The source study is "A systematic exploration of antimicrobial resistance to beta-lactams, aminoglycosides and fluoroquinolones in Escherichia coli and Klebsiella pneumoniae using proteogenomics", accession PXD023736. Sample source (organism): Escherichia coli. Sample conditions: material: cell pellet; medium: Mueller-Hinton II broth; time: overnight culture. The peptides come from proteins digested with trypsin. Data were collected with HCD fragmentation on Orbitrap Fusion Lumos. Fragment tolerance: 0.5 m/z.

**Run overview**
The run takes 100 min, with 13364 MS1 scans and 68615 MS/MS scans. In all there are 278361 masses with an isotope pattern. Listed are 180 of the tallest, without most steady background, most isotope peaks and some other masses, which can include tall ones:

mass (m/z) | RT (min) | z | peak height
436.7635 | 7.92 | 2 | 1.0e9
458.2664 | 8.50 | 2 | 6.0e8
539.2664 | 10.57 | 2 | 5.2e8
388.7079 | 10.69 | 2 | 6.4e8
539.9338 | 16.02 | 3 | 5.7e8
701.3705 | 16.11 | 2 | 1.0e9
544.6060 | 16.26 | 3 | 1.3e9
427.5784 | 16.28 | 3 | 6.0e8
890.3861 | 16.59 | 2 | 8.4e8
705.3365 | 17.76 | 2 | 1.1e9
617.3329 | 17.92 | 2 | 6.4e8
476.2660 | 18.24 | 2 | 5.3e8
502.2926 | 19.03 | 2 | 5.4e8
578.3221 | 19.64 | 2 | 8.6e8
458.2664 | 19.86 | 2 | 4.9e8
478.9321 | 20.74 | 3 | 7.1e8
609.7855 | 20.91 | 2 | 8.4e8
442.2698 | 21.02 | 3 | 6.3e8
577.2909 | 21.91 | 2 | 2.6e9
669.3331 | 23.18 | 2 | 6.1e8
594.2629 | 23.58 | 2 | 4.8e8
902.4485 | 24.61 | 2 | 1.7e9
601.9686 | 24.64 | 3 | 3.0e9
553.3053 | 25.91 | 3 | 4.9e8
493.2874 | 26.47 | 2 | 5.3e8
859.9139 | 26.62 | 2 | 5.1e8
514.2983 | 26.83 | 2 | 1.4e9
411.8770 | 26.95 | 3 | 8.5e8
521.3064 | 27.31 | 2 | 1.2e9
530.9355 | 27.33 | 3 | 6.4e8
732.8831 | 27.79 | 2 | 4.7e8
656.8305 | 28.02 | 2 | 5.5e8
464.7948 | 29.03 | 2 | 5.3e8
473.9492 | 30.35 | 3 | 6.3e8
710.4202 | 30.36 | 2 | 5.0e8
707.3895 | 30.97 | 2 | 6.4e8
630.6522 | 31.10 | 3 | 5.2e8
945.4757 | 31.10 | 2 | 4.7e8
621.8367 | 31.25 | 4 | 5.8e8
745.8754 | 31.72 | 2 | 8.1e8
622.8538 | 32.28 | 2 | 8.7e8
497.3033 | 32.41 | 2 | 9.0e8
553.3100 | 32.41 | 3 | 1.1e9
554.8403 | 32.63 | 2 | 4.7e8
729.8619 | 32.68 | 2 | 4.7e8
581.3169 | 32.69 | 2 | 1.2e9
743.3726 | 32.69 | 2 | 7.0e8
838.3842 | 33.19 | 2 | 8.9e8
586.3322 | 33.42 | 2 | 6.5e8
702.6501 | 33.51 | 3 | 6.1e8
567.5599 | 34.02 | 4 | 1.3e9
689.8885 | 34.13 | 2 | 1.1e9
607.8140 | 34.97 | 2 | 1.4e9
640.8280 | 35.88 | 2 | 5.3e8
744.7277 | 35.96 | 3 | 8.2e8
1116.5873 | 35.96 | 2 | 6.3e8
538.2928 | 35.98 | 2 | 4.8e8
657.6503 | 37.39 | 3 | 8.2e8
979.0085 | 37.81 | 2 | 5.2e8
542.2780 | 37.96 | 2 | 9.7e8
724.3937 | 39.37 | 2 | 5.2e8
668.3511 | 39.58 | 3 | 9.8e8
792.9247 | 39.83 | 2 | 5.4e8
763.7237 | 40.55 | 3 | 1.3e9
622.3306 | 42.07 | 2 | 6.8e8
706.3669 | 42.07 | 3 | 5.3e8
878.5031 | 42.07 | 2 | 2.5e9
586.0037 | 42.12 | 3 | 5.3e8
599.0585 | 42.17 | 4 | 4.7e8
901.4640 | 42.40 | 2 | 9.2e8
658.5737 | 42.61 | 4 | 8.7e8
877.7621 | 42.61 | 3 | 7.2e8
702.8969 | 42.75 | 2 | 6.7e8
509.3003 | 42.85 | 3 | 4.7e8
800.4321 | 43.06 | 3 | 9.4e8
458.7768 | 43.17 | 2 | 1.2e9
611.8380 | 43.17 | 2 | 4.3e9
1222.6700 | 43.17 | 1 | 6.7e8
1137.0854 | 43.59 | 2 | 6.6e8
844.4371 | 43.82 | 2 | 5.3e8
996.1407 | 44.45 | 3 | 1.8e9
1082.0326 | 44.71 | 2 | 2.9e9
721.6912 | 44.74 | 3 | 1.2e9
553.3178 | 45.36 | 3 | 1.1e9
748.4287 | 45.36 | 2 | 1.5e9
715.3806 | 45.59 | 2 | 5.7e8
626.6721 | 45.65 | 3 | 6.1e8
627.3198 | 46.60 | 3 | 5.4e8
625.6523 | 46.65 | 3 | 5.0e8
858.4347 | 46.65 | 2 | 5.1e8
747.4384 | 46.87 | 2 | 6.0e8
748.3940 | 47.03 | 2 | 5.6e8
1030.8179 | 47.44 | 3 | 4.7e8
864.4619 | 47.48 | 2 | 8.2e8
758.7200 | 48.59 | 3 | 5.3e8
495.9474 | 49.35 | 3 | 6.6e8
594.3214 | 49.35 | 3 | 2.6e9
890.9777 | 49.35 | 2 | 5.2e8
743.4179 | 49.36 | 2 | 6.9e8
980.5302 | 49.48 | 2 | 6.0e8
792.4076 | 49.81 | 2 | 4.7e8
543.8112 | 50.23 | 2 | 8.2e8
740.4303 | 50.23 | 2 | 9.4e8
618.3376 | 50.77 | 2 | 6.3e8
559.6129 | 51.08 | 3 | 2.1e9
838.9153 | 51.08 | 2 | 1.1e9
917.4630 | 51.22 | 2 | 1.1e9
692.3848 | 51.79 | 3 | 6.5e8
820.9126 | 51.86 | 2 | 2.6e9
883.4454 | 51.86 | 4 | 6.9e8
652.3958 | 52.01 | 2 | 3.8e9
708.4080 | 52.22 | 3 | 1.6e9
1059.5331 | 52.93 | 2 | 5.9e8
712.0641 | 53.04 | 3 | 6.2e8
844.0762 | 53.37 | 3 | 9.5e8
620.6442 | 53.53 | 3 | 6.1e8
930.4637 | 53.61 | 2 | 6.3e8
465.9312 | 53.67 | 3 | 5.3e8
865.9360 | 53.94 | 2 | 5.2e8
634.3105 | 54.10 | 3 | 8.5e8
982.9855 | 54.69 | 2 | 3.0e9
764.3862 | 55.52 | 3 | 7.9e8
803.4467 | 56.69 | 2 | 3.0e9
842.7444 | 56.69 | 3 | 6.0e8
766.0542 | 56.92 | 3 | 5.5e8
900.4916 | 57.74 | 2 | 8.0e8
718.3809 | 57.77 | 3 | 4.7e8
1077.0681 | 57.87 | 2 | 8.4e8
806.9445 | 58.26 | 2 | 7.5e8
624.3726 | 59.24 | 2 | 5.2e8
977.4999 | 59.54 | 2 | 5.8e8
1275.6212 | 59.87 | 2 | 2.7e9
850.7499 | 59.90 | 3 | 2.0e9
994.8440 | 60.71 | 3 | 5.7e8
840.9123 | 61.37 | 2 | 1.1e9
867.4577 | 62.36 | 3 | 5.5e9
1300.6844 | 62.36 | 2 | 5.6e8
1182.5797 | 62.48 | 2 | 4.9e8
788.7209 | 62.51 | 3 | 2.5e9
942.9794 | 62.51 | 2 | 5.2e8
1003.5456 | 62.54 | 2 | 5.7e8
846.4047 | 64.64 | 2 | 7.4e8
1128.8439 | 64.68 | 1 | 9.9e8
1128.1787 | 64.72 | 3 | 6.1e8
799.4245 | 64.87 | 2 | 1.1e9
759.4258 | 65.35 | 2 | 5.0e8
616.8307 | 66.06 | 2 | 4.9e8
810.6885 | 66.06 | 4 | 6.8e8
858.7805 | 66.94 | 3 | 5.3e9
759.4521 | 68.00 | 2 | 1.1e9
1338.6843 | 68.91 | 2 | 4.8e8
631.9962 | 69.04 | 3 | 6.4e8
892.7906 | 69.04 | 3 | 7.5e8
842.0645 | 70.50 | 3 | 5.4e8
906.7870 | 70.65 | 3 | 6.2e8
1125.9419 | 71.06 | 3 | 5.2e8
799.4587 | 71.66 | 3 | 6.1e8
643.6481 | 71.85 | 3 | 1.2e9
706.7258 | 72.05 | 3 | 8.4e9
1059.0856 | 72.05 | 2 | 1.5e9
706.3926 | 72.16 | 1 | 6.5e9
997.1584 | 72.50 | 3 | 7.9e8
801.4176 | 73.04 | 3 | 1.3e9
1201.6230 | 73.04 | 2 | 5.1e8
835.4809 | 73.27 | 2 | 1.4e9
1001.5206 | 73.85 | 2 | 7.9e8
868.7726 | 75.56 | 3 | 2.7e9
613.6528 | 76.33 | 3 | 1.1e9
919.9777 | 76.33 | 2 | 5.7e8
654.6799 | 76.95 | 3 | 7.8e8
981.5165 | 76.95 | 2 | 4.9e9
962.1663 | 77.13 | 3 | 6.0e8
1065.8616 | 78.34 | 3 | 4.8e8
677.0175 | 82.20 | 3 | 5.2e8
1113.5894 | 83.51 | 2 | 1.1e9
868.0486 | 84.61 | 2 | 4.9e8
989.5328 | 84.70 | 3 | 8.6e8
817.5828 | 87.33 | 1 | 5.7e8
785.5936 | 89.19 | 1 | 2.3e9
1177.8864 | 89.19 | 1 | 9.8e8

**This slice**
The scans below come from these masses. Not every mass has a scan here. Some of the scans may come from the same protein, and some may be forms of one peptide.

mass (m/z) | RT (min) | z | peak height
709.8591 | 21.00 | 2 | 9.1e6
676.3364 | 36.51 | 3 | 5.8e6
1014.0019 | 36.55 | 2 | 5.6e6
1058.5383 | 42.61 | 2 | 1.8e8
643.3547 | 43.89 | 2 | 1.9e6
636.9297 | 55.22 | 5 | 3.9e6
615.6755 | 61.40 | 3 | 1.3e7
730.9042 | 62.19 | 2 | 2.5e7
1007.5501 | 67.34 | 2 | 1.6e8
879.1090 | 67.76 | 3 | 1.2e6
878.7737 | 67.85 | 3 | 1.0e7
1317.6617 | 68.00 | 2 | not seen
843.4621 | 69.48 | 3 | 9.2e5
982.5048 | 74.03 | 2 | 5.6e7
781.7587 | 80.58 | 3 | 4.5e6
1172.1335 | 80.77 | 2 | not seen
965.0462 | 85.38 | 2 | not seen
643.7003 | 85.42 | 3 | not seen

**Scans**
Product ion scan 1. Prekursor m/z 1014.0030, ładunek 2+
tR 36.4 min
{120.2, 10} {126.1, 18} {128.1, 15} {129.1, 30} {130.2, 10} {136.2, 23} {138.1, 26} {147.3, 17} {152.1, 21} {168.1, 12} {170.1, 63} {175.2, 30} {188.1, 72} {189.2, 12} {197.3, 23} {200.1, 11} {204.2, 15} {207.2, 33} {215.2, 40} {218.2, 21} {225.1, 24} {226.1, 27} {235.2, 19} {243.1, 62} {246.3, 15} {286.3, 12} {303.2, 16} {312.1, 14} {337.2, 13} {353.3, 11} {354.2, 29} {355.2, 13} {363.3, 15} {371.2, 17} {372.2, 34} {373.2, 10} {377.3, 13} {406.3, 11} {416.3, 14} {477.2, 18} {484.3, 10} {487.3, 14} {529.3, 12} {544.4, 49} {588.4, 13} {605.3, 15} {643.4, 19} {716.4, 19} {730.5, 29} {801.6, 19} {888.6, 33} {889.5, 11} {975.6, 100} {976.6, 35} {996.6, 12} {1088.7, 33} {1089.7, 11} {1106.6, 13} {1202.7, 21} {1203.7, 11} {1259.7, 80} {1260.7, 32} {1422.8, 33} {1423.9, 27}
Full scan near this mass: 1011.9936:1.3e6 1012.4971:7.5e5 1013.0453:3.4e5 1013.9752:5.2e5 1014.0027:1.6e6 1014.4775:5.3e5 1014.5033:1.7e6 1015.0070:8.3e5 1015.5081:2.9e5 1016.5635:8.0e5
Labelled peaks: y10 = 975.6, y13 = 1259.7, y5 = 544.4, y10 iso1 = 976.6, a2 = 207.2, y14 = 1422.8, y11 = 1088.7, y9 = 888.6, y13 iso1 = 1260.7, y1 = 175.2, y7 = 730.5, y14 iso1 = 1423.9, imm(Y) = 136.2, y12 = 1202.7, b2-NH3 = 218.2, y6 = 643.4, b2 = 235.2, y8 = 801.6, b4 = 477.2, y2 = 303.2, b5 = 605.3, b3 = 363.3, y3 = 416.3, y4 = 487.3, b5-NH3 = 588.4, y2-NH3 = 286.3, y9 iso1 = 889.5, y11 iso1 = 1089.7, y12 iso1 = 1203.7, imm(F) = 120.2
Likeliest peptide: SFQNQYGNISSASVGAIQR
Match probability: 99%
Close rivals: -
Source protein: Uncharacterized protein YjgR (yjgR, P39342)

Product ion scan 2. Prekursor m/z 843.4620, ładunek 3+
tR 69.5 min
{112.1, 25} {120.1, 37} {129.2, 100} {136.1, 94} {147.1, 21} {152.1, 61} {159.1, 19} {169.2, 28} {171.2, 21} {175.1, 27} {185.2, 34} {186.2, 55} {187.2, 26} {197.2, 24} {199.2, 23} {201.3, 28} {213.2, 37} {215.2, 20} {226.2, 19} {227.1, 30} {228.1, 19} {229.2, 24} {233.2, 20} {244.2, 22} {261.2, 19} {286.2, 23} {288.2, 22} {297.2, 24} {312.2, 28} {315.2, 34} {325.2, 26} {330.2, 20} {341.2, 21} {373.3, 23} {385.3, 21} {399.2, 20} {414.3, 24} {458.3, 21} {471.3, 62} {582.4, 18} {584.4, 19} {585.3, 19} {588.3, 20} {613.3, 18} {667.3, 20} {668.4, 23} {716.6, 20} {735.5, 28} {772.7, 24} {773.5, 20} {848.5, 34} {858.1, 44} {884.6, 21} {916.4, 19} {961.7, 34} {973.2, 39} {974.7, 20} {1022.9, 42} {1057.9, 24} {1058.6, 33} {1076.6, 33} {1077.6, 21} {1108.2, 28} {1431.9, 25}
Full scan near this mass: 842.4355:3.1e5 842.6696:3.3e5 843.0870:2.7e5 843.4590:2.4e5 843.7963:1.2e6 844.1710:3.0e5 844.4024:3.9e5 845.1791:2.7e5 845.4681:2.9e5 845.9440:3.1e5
Labelled peaks: b2 = 186.2, y17(2+) = 858.1, y20(2+) = 1022.9, y19(2+) = 973.2, imm(F) = 120.1, b3 = 315.2, y8 = 848.5, y9 = 961.7, y21(2+) = 1058.6, y10 = 1076.6, y7 = 735.5, b2-NH3 = 169.2, y3-NH3 = 312.2, y1 = 175.1, y14 = 1431.9, b3-H2O = 297.2, b4 = 414.3, y10 iso1 = 1077.6, y6 = 588.3, y14(2+) = 716.6, b6 = 584.4
Likeliest peptide: GKEVAVDDGILGGLKDILFGTTGPR
Match probability: 99%
Close rivals: -
Source protein: Uncharacterized protein YjgR (yjgR, P39342)

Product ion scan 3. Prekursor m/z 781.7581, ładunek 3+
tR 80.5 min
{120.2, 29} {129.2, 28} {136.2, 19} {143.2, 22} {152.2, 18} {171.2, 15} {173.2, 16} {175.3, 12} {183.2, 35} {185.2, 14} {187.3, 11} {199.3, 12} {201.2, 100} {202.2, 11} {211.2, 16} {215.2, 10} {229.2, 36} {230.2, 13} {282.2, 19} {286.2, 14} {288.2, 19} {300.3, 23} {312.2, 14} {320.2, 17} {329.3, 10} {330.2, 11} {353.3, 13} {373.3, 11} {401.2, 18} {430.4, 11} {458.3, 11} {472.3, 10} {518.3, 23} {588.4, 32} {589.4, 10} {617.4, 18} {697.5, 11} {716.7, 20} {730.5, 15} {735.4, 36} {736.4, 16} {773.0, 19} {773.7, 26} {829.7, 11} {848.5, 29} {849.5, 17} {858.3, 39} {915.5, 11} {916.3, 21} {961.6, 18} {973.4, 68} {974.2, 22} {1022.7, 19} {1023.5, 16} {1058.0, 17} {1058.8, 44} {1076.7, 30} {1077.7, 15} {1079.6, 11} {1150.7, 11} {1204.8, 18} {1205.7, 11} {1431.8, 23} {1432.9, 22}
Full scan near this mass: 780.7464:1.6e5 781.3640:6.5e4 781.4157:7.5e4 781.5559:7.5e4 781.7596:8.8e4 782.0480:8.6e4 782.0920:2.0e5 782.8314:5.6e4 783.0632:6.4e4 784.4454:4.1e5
Relative to scan 2, this peptide measures about 185.11 Da lighter. The peaks in common include scan 2's y8, y9, y10, y14, y14(2+), y17(2+), y19(2+) and y20(2+). Moved by the same mass: scan 2's b4 to 229.2 (b2 here).
Labelled peaks: a2 = 201.2, y19(2+) = 973.4, y17(2+) = 858.3, y7 = 735.4, b2 = 229.2, y6 = 588.4, y10 = 1076.7, y8 = 848.5, imm(F) = 120.2, b3 = 300.3, y14 = 1431.8, y14 iso1 = 1432.9, y14(2+) = 716.7, y20(2+) = 1022.7, y15(2+) = 773.0, b3-H2O = 282.2, y11 = 1204.8, y9 = 961.6, y8 iso1 = 849.5, y21(2+) = 1058.0, y7 iso1 = 736.4, b2-H2O = 211.2, y10 iso1 = 1077.7, y3-NH3 = 312.2, y1 = 175.3, y18(2+) = 915.5, y16(2+) = 829.7, y11 iso1 = 1205.7, y4 = 430.4, y6 iso1 = 589.4, y3 = 329.3
Likeliest peptide: EVAVDDGILGGLKDILFGTTGPR
Match probability: 99%
Close rivals: -
Source protein: Uncharacterized protein YjgR (yjgR, P39342)

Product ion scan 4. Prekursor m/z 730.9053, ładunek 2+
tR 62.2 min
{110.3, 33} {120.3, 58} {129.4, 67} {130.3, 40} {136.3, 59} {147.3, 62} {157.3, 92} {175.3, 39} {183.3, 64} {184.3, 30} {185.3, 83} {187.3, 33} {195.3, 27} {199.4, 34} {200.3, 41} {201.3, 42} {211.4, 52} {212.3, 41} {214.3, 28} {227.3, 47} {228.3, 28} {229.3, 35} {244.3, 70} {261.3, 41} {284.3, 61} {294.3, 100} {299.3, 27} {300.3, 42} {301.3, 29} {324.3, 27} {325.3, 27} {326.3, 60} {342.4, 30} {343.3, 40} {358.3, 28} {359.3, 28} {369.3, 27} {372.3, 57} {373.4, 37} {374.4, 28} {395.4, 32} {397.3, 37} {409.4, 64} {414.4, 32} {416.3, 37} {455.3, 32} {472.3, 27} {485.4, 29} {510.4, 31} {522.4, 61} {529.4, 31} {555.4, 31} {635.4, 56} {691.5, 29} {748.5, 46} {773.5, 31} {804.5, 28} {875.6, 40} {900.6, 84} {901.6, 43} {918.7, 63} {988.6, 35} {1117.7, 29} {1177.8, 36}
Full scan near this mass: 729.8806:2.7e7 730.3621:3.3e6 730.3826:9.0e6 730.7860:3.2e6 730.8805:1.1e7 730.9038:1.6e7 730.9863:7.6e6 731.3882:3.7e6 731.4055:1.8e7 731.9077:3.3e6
Labelled peaks: y2 = 294.3, a2 = 157.3, b2 = 185.3, y3 = 409.4, y8 = 918.7, y1 = 147.3, y4 = 522.4, imm(F) = 120.3, y5 = 635.4, y6 = 748.5, b3 = 300.3, b4-H2O = 397.3
Likeliest peptide: IADDQGLLLLDFK
Match probability: 99%
Close rivals: -
Source protein: Uncharacterized protein YjgR (yjgR, P39342)

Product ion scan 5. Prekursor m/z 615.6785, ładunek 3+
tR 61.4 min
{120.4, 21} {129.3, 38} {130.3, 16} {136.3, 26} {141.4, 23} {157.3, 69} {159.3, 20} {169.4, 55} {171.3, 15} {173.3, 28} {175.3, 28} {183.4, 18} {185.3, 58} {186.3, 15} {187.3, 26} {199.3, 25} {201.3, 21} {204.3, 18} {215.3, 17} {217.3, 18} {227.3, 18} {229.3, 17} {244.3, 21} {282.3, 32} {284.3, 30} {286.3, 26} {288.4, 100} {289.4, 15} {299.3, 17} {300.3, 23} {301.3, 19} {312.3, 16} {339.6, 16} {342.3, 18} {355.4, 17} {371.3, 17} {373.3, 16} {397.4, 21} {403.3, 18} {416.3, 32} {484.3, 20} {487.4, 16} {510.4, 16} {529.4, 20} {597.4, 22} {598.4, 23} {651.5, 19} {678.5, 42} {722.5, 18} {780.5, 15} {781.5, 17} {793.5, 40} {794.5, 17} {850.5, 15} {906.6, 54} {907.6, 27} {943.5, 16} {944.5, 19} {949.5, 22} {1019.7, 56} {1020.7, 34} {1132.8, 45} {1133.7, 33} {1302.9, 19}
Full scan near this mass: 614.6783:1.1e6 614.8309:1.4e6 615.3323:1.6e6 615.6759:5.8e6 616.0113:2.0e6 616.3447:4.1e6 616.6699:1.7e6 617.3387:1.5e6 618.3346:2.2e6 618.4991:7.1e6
Against scan 4, the neutral mass is about 384.22 Da heavier. The peaks in common include scan 4's b2 and b3. Moved by the same mass: scan 4's y2 to 678.5 (y5 here), y3 to 793.5 (y6 here), y4 to 906.6 (y7 here), y5 to 1019.7 (y8 here), y6 to 1132.8 (y9 here).
Labelled peaks: y2 = 288.4, a2 = 157.3, b2 = 185.3, y8 = 1019.7, y7 = 906.6, y9 = 1132.8, y5 = 678.5, y6 = 793.5, y8 iso1 = 1020.7, y9 iso1 = 1133.7, y10(3+) = 416.3, b3-H2O = 282.3, y1 = 175.3, y7 iso1 = 907.6, b3 = 300.3, y6(2+) or b4-H2O = 397.4, y11 = 1302.9, y3 = 403.3, y6 iso1 = 794.5, y8(2+) = 510.4
Likeliest peptide: IADDQGLLLLDFKDLR
Match probability: 99%
Close rivals: -
Source protein: Uncharacterized protein YjgR (yjgR, P39342)

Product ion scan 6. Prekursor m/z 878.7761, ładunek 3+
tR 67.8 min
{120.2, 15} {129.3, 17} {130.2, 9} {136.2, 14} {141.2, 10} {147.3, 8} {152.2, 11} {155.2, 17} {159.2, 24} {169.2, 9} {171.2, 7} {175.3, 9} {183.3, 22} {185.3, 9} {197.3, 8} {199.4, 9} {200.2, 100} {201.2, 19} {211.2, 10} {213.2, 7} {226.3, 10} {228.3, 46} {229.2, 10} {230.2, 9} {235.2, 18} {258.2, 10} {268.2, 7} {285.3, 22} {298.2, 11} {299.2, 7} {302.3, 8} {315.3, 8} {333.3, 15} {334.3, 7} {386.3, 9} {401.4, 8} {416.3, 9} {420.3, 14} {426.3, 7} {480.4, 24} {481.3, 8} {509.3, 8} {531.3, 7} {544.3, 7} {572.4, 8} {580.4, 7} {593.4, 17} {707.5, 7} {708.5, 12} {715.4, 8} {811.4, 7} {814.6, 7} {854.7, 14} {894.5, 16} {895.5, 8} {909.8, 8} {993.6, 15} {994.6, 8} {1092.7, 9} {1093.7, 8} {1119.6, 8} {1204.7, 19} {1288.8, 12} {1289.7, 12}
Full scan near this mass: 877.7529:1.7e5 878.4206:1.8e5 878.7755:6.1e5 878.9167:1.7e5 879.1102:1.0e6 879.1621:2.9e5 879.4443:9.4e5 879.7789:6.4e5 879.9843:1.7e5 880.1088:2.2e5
Labelled peaks: a2 = 200.2, b2 = 228.3, y4 = 480.4, imm(W) = 159.2, b3 = 285.3, y5 = 593.4, y1-H2O = 129.3, y7 = 894.5, imm(F) = 120.2, y3 = 333.3, y8 = 993.6, y15(2+) = 854.7, y11 = 1288.8, y6 = 708.5, y11 iso1 = 1289.7, b2-NH3 = 211.2, y2-H2O = 258.2, y9 = 1092.7, y7 iso1 = 895.5, y3-H2O = 315.3, y1 = 147.3, y16-H2O(2+) = 909.8, y8 iso1 = 994.6, y9 iso1 = 1093.7, b3-NH3 = 268.2
Likeliest peptide: NIGVNDWQPHANPVVVWDIFGEK
Match probability: 99%
Close rivals: -
Source protein: Uncharacterized protein YjgR (yjgR, P39342)

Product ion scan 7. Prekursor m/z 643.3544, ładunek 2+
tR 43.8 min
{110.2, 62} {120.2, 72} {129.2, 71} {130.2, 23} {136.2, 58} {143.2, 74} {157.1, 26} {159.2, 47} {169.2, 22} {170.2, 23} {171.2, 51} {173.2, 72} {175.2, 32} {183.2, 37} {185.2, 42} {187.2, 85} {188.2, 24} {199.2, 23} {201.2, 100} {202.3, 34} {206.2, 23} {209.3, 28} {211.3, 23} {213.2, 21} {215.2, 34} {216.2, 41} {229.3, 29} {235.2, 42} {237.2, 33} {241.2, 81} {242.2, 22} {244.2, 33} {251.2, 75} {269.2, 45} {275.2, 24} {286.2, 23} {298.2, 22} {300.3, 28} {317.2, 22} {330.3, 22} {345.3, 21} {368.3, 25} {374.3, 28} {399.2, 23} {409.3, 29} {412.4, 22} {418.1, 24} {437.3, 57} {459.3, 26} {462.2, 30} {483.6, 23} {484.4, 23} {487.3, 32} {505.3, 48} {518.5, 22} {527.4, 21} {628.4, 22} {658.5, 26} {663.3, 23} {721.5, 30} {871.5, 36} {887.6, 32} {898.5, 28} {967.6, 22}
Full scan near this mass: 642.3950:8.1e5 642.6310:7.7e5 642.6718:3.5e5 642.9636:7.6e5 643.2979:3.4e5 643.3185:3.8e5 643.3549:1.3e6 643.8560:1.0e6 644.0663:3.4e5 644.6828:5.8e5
Labelled peaks: a2 = 201.2, y5 = 487.3, y9 = 887.6, b2 = 229.3, b3 or y3-NH3 = 300.3, y4 = 374.3, b2-H2O = 211.3, b4 = 399.2, y3 = 317.2
Likeliest peptide: EVAVDDGILGGLK
Match probability: 90%
Close rivals: -
Source protein: Uncharacterized protein YjgR (yjgR, P39342)

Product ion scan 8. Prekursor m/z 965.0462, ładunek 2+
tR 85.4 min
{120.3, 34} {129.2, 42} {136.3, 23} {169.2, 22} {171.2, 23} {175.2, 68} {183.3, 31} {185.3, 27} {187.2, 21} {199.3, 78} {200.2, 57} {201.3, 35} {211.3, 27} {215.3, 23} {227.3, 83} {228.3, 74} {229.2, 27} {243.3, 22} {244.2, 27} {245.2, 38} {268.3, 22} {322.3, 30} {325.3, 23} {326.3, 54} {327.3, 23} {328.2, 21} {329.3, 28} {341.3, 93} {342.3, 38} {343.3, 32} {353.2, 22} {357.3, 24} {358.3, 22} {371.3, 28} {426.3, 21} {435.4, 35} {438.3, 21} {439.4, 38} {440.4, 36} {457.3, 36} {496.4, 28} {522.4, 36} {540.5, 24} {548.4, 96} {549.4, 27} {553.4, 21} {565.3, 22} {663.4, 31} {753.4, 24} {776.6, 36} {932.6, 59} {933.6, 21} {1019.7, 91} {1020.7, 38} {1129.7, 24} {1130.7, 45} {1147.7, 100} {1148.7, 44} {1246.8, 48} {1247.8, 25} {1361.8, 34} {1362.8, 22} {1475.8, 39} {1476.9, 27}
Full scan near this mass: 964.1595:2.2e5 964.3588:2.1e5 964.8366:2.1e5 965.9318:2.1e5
Labelled peaks: y10 = 1147.7, y4 = 548.4, b3 = 341.3, y9 = 1019.7, b2 = 227.3, a2 = 199.3, y1 = 175.2, y8 = 932.6, y11 = 1246.8, y10 iso1 = 1148.7, y13 = 1475.8, y9 iso1 = 1020.7, y6 = 776.6, y3 = 435.4, imm(F) = 120.3, y12 = 1361.8, y5 = 663.4, y2 = 322.3, y4 iso1 = 549.4, y11 iso1 = 1247.8, y10-H2O = 1129.7, a5 = 540.5, y12 iso1 = 1362.8, y8 iso1 = 933.6
Likeliest peptide: LLNLNDVQSGVLN[Deamidated]IIFR
Match probability: 98%
Close rivals: -
Source protein: Uncharacterized protein YjgR (yjgR, P39342)

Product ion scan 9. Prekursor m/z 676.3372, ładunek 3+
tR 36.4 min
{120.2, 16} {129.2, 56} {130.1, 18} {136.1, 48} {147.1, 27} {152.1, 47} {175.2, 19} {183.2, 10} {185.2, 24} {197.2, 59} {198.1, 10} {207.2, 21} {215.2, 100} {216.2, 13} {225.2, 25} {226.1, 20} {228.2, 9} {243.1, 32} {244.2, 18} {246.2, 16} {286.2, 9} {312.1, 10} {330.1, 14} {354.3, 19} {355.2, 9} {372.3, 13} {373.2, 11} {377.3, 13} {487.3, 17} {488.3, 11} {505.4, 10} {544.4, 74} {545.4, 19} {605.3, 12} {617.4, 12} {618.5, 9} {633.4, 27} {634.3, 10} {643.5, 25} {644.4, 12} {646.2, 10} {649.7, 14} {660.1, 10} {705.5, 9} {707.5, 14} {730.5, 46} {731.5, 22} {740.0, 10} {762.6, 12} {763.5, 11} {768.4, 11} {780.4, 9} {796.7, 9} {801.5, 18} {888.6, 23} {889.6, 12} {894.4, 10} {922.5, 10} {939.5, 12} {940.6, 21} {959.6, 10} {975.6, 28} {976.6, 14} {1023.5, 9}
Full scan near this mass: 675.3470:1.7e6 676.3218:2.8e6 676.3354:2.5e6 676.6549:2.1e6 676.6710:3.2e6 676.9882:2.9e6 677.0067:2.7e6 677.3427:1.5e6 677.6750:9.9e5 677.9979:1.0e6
Same neutral mass as scan 1, at another charge and at about the same time. Recurring here: that scan's y1, y4, y5, y6, y7, y8, y9 and y10.
Labelled peaks: y5 = 544.4, imm(Y) = 136.1, y2(2+) = 152.1, y7 = 730.5, y10 = 975.6, y6 = 643.5, y9 = 888.6, y7 iso1 = 731.5, a2 = 207.2, y5 iso1 = 545.4, y1 = 175.2, y8 = 801.5, y4 = 487.3, imm(F) = 120.2, y10 iso1 = 976.6, y6 iso1 = 644.4, b5 = 605.3, y9 iso1 = 889.6, b8 = 939.5, b6 = 768.4, y2-NH3 = 286.2
Likeliest peptide: SFQNQYGNISSASVGAIQR
Match probability: 98%
Close rivals: -
Source protein: Uncharacterized protein YjgR (yjgR, P39342)

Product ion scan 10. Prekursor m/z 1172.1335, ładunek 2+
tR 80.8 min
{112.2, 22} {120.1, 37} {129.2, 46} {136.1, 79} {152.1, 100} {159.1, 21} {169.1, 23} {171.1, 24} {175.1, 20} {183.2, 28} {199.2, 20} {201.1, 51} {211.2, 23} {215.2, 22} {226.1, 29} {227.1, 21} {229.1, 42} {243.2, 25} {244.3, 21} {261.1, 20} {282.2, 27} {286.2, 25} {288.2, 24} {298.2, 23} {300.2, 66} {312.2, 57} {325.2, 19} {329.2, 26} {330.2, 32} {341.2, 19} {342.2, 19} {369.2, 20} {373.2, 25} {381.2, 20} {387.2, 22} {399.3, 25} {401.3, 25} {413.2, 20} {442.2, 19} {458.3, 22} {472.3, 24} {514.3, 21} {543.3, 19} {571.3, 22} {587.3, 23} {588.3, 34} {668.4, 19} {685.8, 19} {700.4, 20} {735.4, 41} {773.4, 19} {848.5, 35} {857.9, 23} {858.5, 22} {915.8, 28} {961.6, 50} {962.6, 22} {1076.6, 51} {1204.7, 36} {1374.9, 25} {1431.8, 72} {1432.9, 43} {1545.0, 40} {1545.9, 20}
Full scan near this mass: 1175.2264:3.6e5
The same neutral mass as scan 3, in a different charge state and at about the same time. Recurring here: scan 3's y6, y7, y8, y9, y10, y11, y14 and y18(2+).
Labelled peaks: y14 = 1431.8, b3 = 300.2, y3-NH3 = 312.2, y10 = 1076.6, a2 = 201.1, y9 = 961.6, y14 iso1 = 1432.9, b2 = 229.1, y7 = 735.4, y15 = 1545.0, imm(F) = 120.1, y11 = 1204.7, y8 = 848.5, y6 = 588.3, y18(2+) = 915.8, b3-H2O = 282.2, y3 = 329.2, b4 = 399.3, y13 = 1374.9, b2-H2O = 211.2, y6-NH3 = 571.3, y9 iso1 = 962.6, b5 = 514.3, y4-NH3 = 413.2, y15 iso1 = 1545.9, y1 = 175.1, b4-H2O = 381.2, b7-H2O = 668.4
Likeliest peptide: EVAVDDGILGGLKDILFGTTGPR
Match probability: 99%
Close rivals: -
Source protein: Uncharacterized protein YjgR (yjgR, P39342)

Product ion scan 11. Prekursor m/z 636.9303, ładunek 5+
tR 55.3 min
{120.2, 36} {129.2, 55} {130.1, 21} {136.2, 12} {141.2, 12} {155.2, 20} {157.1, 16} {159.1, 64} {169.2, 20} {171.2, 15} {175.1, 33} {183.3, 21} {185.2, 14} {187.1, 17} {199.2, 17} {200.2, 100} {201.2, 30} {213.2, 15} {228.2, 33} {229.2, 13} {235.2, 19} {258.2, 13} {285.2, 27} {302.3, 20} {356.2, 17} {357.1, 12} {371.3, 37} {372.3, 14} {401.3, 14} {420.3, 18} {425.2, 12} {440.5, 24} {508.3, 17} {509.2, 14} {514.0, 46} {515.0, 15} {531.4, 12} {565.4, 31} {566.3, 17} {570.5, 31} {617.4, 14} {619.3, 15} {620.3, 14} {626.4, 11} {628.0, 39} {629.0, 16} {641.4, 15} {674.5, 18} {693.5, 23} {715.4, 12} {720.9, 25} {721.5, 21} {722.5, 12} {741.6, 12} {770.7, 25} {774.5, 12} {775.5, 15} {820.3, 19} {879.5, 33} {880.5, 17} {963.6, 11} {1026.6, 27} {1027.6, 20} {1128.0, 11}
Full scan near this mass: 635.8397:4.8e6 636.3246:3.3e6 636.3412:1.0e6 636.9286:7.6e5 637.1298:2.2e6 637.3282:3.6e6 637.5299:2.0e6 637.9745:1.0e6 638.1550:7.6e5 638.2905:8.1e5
Relative to scan 6, this peptide measures about 546.31 Da heavier. Shared peaks include that scan's b2 and b3. Moved by the same mass, divided by the ion's charge: that scan's y1 to 693.5 (y6 here), y3 to 879.5 (y8 here), y4 to 1026.6 (y9 here), y15(2+) to 1128.0 (y20(2+) here).
Labelled peaks: a2 = 200.2, imm(W) = 159.1, y9(2+) = 514.0, y11(2+) = 628.0, y3 = 371.3, imm(F) = 120.2, y1 = 175.1, b2 = 228.2, y8 = 879.5, y10(2+) = 570.5, y5 = 565.4, b3 = 285.2, y9 = 1026.6, y12(2+) = 720.9, y8(2+) = 440.5, y6 = 693.5, y9 iso1 = 1027.6, y14(2+) = 820.3, y4 = 508.3, y8 iso1 = 880.5, y1-H2O = 157.1, y20(2+) = 1128.0
Likeliest peptide: NIGVNDWQPHANPVVVWDIFGEKGHPVR
Match probability: 99%
Close rivals: -
Source protein: Uncharacterized protein YjgR (yjgR, P39342)

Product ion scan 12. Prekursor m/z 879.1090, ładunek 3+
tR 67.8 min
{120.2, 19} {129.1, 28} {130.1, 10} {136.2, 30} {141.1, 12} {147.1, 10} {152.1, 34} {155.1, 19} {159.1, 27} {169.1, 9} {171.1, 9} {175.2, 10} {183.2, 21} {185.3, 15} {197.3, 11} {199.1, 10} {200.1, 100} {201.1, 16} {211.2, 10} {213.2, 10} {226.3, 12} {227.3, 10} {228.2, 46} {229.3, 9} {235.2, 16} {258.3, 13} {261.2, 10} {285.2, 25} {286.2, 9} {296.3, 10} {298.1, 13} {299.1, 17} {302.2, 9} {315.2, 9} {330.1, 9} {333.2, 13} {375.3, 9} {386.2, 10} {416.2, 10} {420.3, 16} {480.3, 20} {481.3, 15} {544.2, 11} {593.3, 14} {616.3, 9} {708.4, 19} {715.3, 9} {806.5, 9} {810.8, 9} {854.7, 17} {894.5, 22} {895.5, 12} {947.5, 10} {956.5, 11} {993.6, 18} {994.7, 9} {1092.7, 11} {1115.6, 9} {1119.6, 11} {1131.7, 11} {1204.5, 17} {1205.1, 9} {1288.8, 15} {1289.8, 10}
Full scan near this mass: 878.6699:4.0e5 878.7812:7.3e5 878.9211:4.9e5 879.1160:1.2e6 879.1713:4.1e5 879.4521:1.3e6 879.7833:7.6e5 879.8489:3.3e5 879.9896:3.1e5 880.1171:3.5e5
Labelled peaks: a2 = 200.1, b2 = 228.2, y1-H2O = 129.1, imm(W) = 159.1, b3 = 285.2, y7 = 894.5, y4 = 480.3, imm(F) = 120.2, y6 = 708.4, y8 = 993.6, y15(2+) = 854.7, y11 = 1288.8, y5 = 593.3, y3 = 333.2, y7 iso1 = 895.5, y9 = 1092.7, y11 iso1 = 1289.8, y1 = 147.1, y8 iso1 = 994.7
Likeliest peptide: NIGVNDWQPHANPVVVWDIFGEK selected as M+1
Match probability: 50%
Close rivals: NIGVNDWQPHAN[Deamidated]PVVVWDIFGEK, probability 35%
Source protein: Uncharacterized protein YjgR (yjgR, P39342), if the peptide is right

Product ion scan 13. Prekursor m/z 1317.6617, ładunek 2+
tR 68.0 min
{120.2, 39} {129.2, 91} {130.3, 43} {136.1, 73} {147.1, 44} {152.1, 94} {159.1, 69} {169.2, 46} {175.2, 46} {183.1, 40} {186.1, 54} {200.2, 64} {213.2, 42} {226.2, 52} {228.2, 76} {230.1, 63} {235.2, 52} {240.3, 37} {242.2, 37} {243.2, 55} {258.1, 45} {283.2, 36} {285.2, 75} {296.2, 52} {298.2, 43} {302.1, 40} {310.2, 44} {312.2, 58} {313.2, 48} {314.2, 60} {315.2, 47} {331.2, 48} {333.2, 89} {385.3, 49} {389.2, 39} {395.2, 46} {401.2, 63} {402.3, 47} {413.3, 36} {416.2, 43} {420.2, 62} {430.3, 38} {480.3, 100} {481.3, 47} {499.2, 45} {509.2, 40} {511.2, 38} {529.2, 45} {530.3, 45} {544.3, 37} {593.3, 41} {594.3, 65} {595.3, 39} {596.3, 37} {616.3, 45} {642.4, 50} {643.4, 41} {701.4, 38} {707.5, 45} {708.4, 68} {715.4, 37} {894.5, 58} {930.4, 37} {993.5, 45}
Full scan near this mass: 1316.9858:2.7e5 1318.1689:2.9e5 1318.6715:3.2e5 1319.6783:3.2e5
The same neutral mass as scan 6, in a different charge state and at about the same time. Recurring here: that scan's b3, y1, y3, y4, y5, y6, y7 and y8.
Labelled peaks: y4 = 480.3, y1-H2O = 129.2, y3 = 333.2, b2 = 228.2, b3 = 285.2, imm(W) = 159.1, y6 = 708.4, a2 = 200.2, y7 = 894.5, y8 = 993.5, y1 = 147.1, y5 = 593.3, imm(F) = 120.2
Likeliest peptide: NIGVNDWQPHANPVVVWDIFGEK
Match probability: 90%
Close rivals: -
Source protein: Uncharacterized protein YjgR (yjgR, P39342)

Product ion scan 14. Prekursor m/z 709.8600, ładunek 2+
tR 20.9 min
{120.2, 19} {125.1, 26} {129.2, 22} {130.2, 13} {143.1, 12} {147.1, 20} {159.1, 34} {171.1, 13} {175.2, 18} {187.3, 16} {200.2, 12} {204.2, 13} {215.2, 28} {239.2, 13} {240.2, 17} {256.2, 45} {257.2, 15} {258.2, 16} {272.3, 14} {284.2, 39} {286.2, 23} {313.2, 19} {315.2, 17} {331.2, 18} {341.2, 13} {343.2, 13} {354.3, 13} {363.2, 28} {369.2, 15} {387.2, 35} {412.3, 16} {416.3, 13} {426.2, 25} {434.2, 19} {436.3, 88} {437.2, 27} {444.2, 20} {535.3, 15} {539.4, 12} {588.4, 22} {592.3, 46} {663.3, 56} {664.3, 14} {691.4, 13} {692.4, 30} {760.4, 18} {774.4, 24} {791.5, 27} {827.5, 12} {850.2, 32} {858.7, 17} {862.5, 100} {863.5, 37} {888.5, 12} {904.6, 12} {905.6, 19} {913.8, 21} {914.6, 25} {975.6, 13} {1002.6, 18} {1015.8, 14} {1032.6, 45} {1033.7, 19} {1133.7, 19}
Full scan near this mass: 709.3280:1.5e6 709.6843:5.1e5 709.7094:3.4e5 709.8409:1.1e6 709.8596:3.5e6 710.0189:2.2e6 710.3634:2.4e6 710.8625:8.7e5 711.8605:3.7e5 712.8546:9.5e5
Labelled peaks: y9 = 862.5, y7 = 663.3, y6 = 592.3, y11 = 1032.6, y9 iso1 = 863.5, b4 = 387.2, y3 = 363.2, y8 = 791.5, b5-H2O = 426.2, y8-NH3 = 774.4, b3 = 286.2, y1-H2O = 129.2, b5 = 444.2, y1 = 147.1, y12 = 1133.7, y11 iso1 = 1033.7, y4 = 434.2, a3 or y2-H2O = 258.2, b4-H2O = 369.2, y5 = 535.3, y7 iso1 = 664.3, a5 or y4-H2O = 416.3, y10 = 975.6, b9 = 827.5, b6-H2O = 539.4
Likeliest peptide: GDLTGIAQAGTASEK
Match probability: 99%
Close rivals: -
Source protein: a variant or close relative of Uncharacterized protein YjgR (yjgR, P39342)

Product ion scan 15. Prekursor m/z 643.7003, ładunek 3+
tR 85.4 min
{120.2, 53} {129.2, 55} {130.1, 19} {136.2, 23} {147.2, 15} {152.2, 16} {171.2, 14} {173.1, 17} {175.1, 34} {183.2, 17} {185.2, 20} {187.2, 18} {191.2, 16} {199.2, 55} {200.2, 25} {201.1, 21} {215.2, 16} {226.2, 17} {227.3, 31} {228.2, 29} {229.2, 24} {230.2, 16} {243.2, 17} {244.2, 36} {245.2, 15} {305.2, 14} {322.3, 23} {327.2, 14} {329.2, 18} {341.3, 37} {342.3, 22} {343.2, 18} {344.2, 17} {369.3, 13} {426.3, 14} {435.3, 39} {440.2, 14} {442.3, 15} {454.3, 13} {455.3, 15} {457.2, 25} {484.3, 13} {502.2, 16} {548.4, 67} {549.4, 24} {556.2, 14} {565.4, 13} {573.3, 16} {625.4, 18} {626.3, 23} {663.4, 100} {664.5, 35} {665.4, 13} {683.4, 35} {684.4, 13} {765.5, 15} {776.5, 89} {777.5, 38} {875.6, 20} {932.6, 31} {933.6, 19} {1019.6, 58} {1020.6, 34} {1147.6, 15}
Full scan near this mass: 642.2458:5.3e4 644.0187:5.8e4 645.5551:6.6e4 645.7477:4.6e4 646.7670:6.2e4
Same neutral mass as scan 8, at another charge and at about the same time. The peaks in common include scan 8's y2, y3, y4, y5, y6, y8, y9 and y10.
Labelled peaks: y5 = 663.4, y6 = 776.5, y4 = 548.4, y9 = 1019.6, a2 = 199.2, imm(F) = 120.2, y3 = 435.3, y6 iso1 = 777.5, b3 = 341.3, y5 iso1 = 664.5, b6 = 683.4, y1 = 175.1, y9 iso1 = 1020.6, b2 = 227.3, y8 = 932.6, y4 iso1 = 549.4, y2 = 322.3, y7 = 875.6, y8 iso1 = 933.6, y10 = 1147.6, b7-NH3 = 765.5, a4 = 426.3, y2-NH3 = 305.2, b4 = 454.3, b6 iso1 = 684.4
Likeliest peptide: LLNLNDVQSGVLN[Deamidated]IIFR
Match probability: 98%
Close rivals: -
Source protein: Uncharacterized protein YjgR (yjgR, P39342)

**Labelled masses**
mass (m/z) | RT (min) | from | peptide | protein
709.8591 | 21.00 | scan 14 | GDLTGIAQAGTASEK | a variant or close relative of yjgR
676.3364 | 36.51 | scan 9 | SFQNQYGNISSASVGAIQR | yjgR
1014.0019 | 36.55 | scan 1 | SFQNQYGNISSASVGAIQR | yjgR
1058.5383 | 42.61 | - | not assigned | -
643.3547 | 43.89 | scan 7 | EVAVDDGILGGLK | yjgR
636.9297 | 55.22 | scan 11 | NIGVNDWQPHANPVVVWDIFGEKGHPVR | yjgR
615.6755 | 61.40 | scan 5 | IADDQGLLLLDFKDLR | yjgR
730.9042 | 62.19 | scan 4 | IADDQGLLLLDFK | yjgR
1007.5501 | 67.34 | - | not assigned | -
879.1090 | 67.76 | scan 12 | NIGVNDWQPHANPVVVWDIFGEK selected as M+1 (only a guess) | yjgR, if the peptide is right
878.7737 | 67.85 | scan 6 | NIGVNDWQPHANPVVVWDIFGEK | yjgR
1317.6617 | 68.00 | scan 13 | NIGVNDWQPHANPVVVWDIFGEK | yjgR
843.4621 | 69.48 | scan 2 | GKEVAVDDGILGGLKDILFGTTGPR | yjgR
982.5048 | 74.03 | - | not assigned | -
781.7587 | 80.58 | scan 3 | EVAVDDGILGGLKDILFGTTGPR | yjgR
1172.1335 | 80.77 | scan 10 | EVAVDDGILGGLKDILFGTTGPR | yjgR
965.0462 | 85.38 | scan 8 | LLNLNDVQSGVLN[Deamidated]IIFR | yjgR
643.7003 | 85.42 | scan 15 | LLNLNDVQSGVLN[Deamidated]IIFR | yjgR

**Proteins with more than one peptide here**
- Scans 1, 2, 3, 4, 5, 6, 7, 8, 9, 10, 11, 13, 14 and 15: 10 peptides of Uncharacterized protein YjgR (yjgR, P39342) or of its close relatives. Scan 12 may belong here too.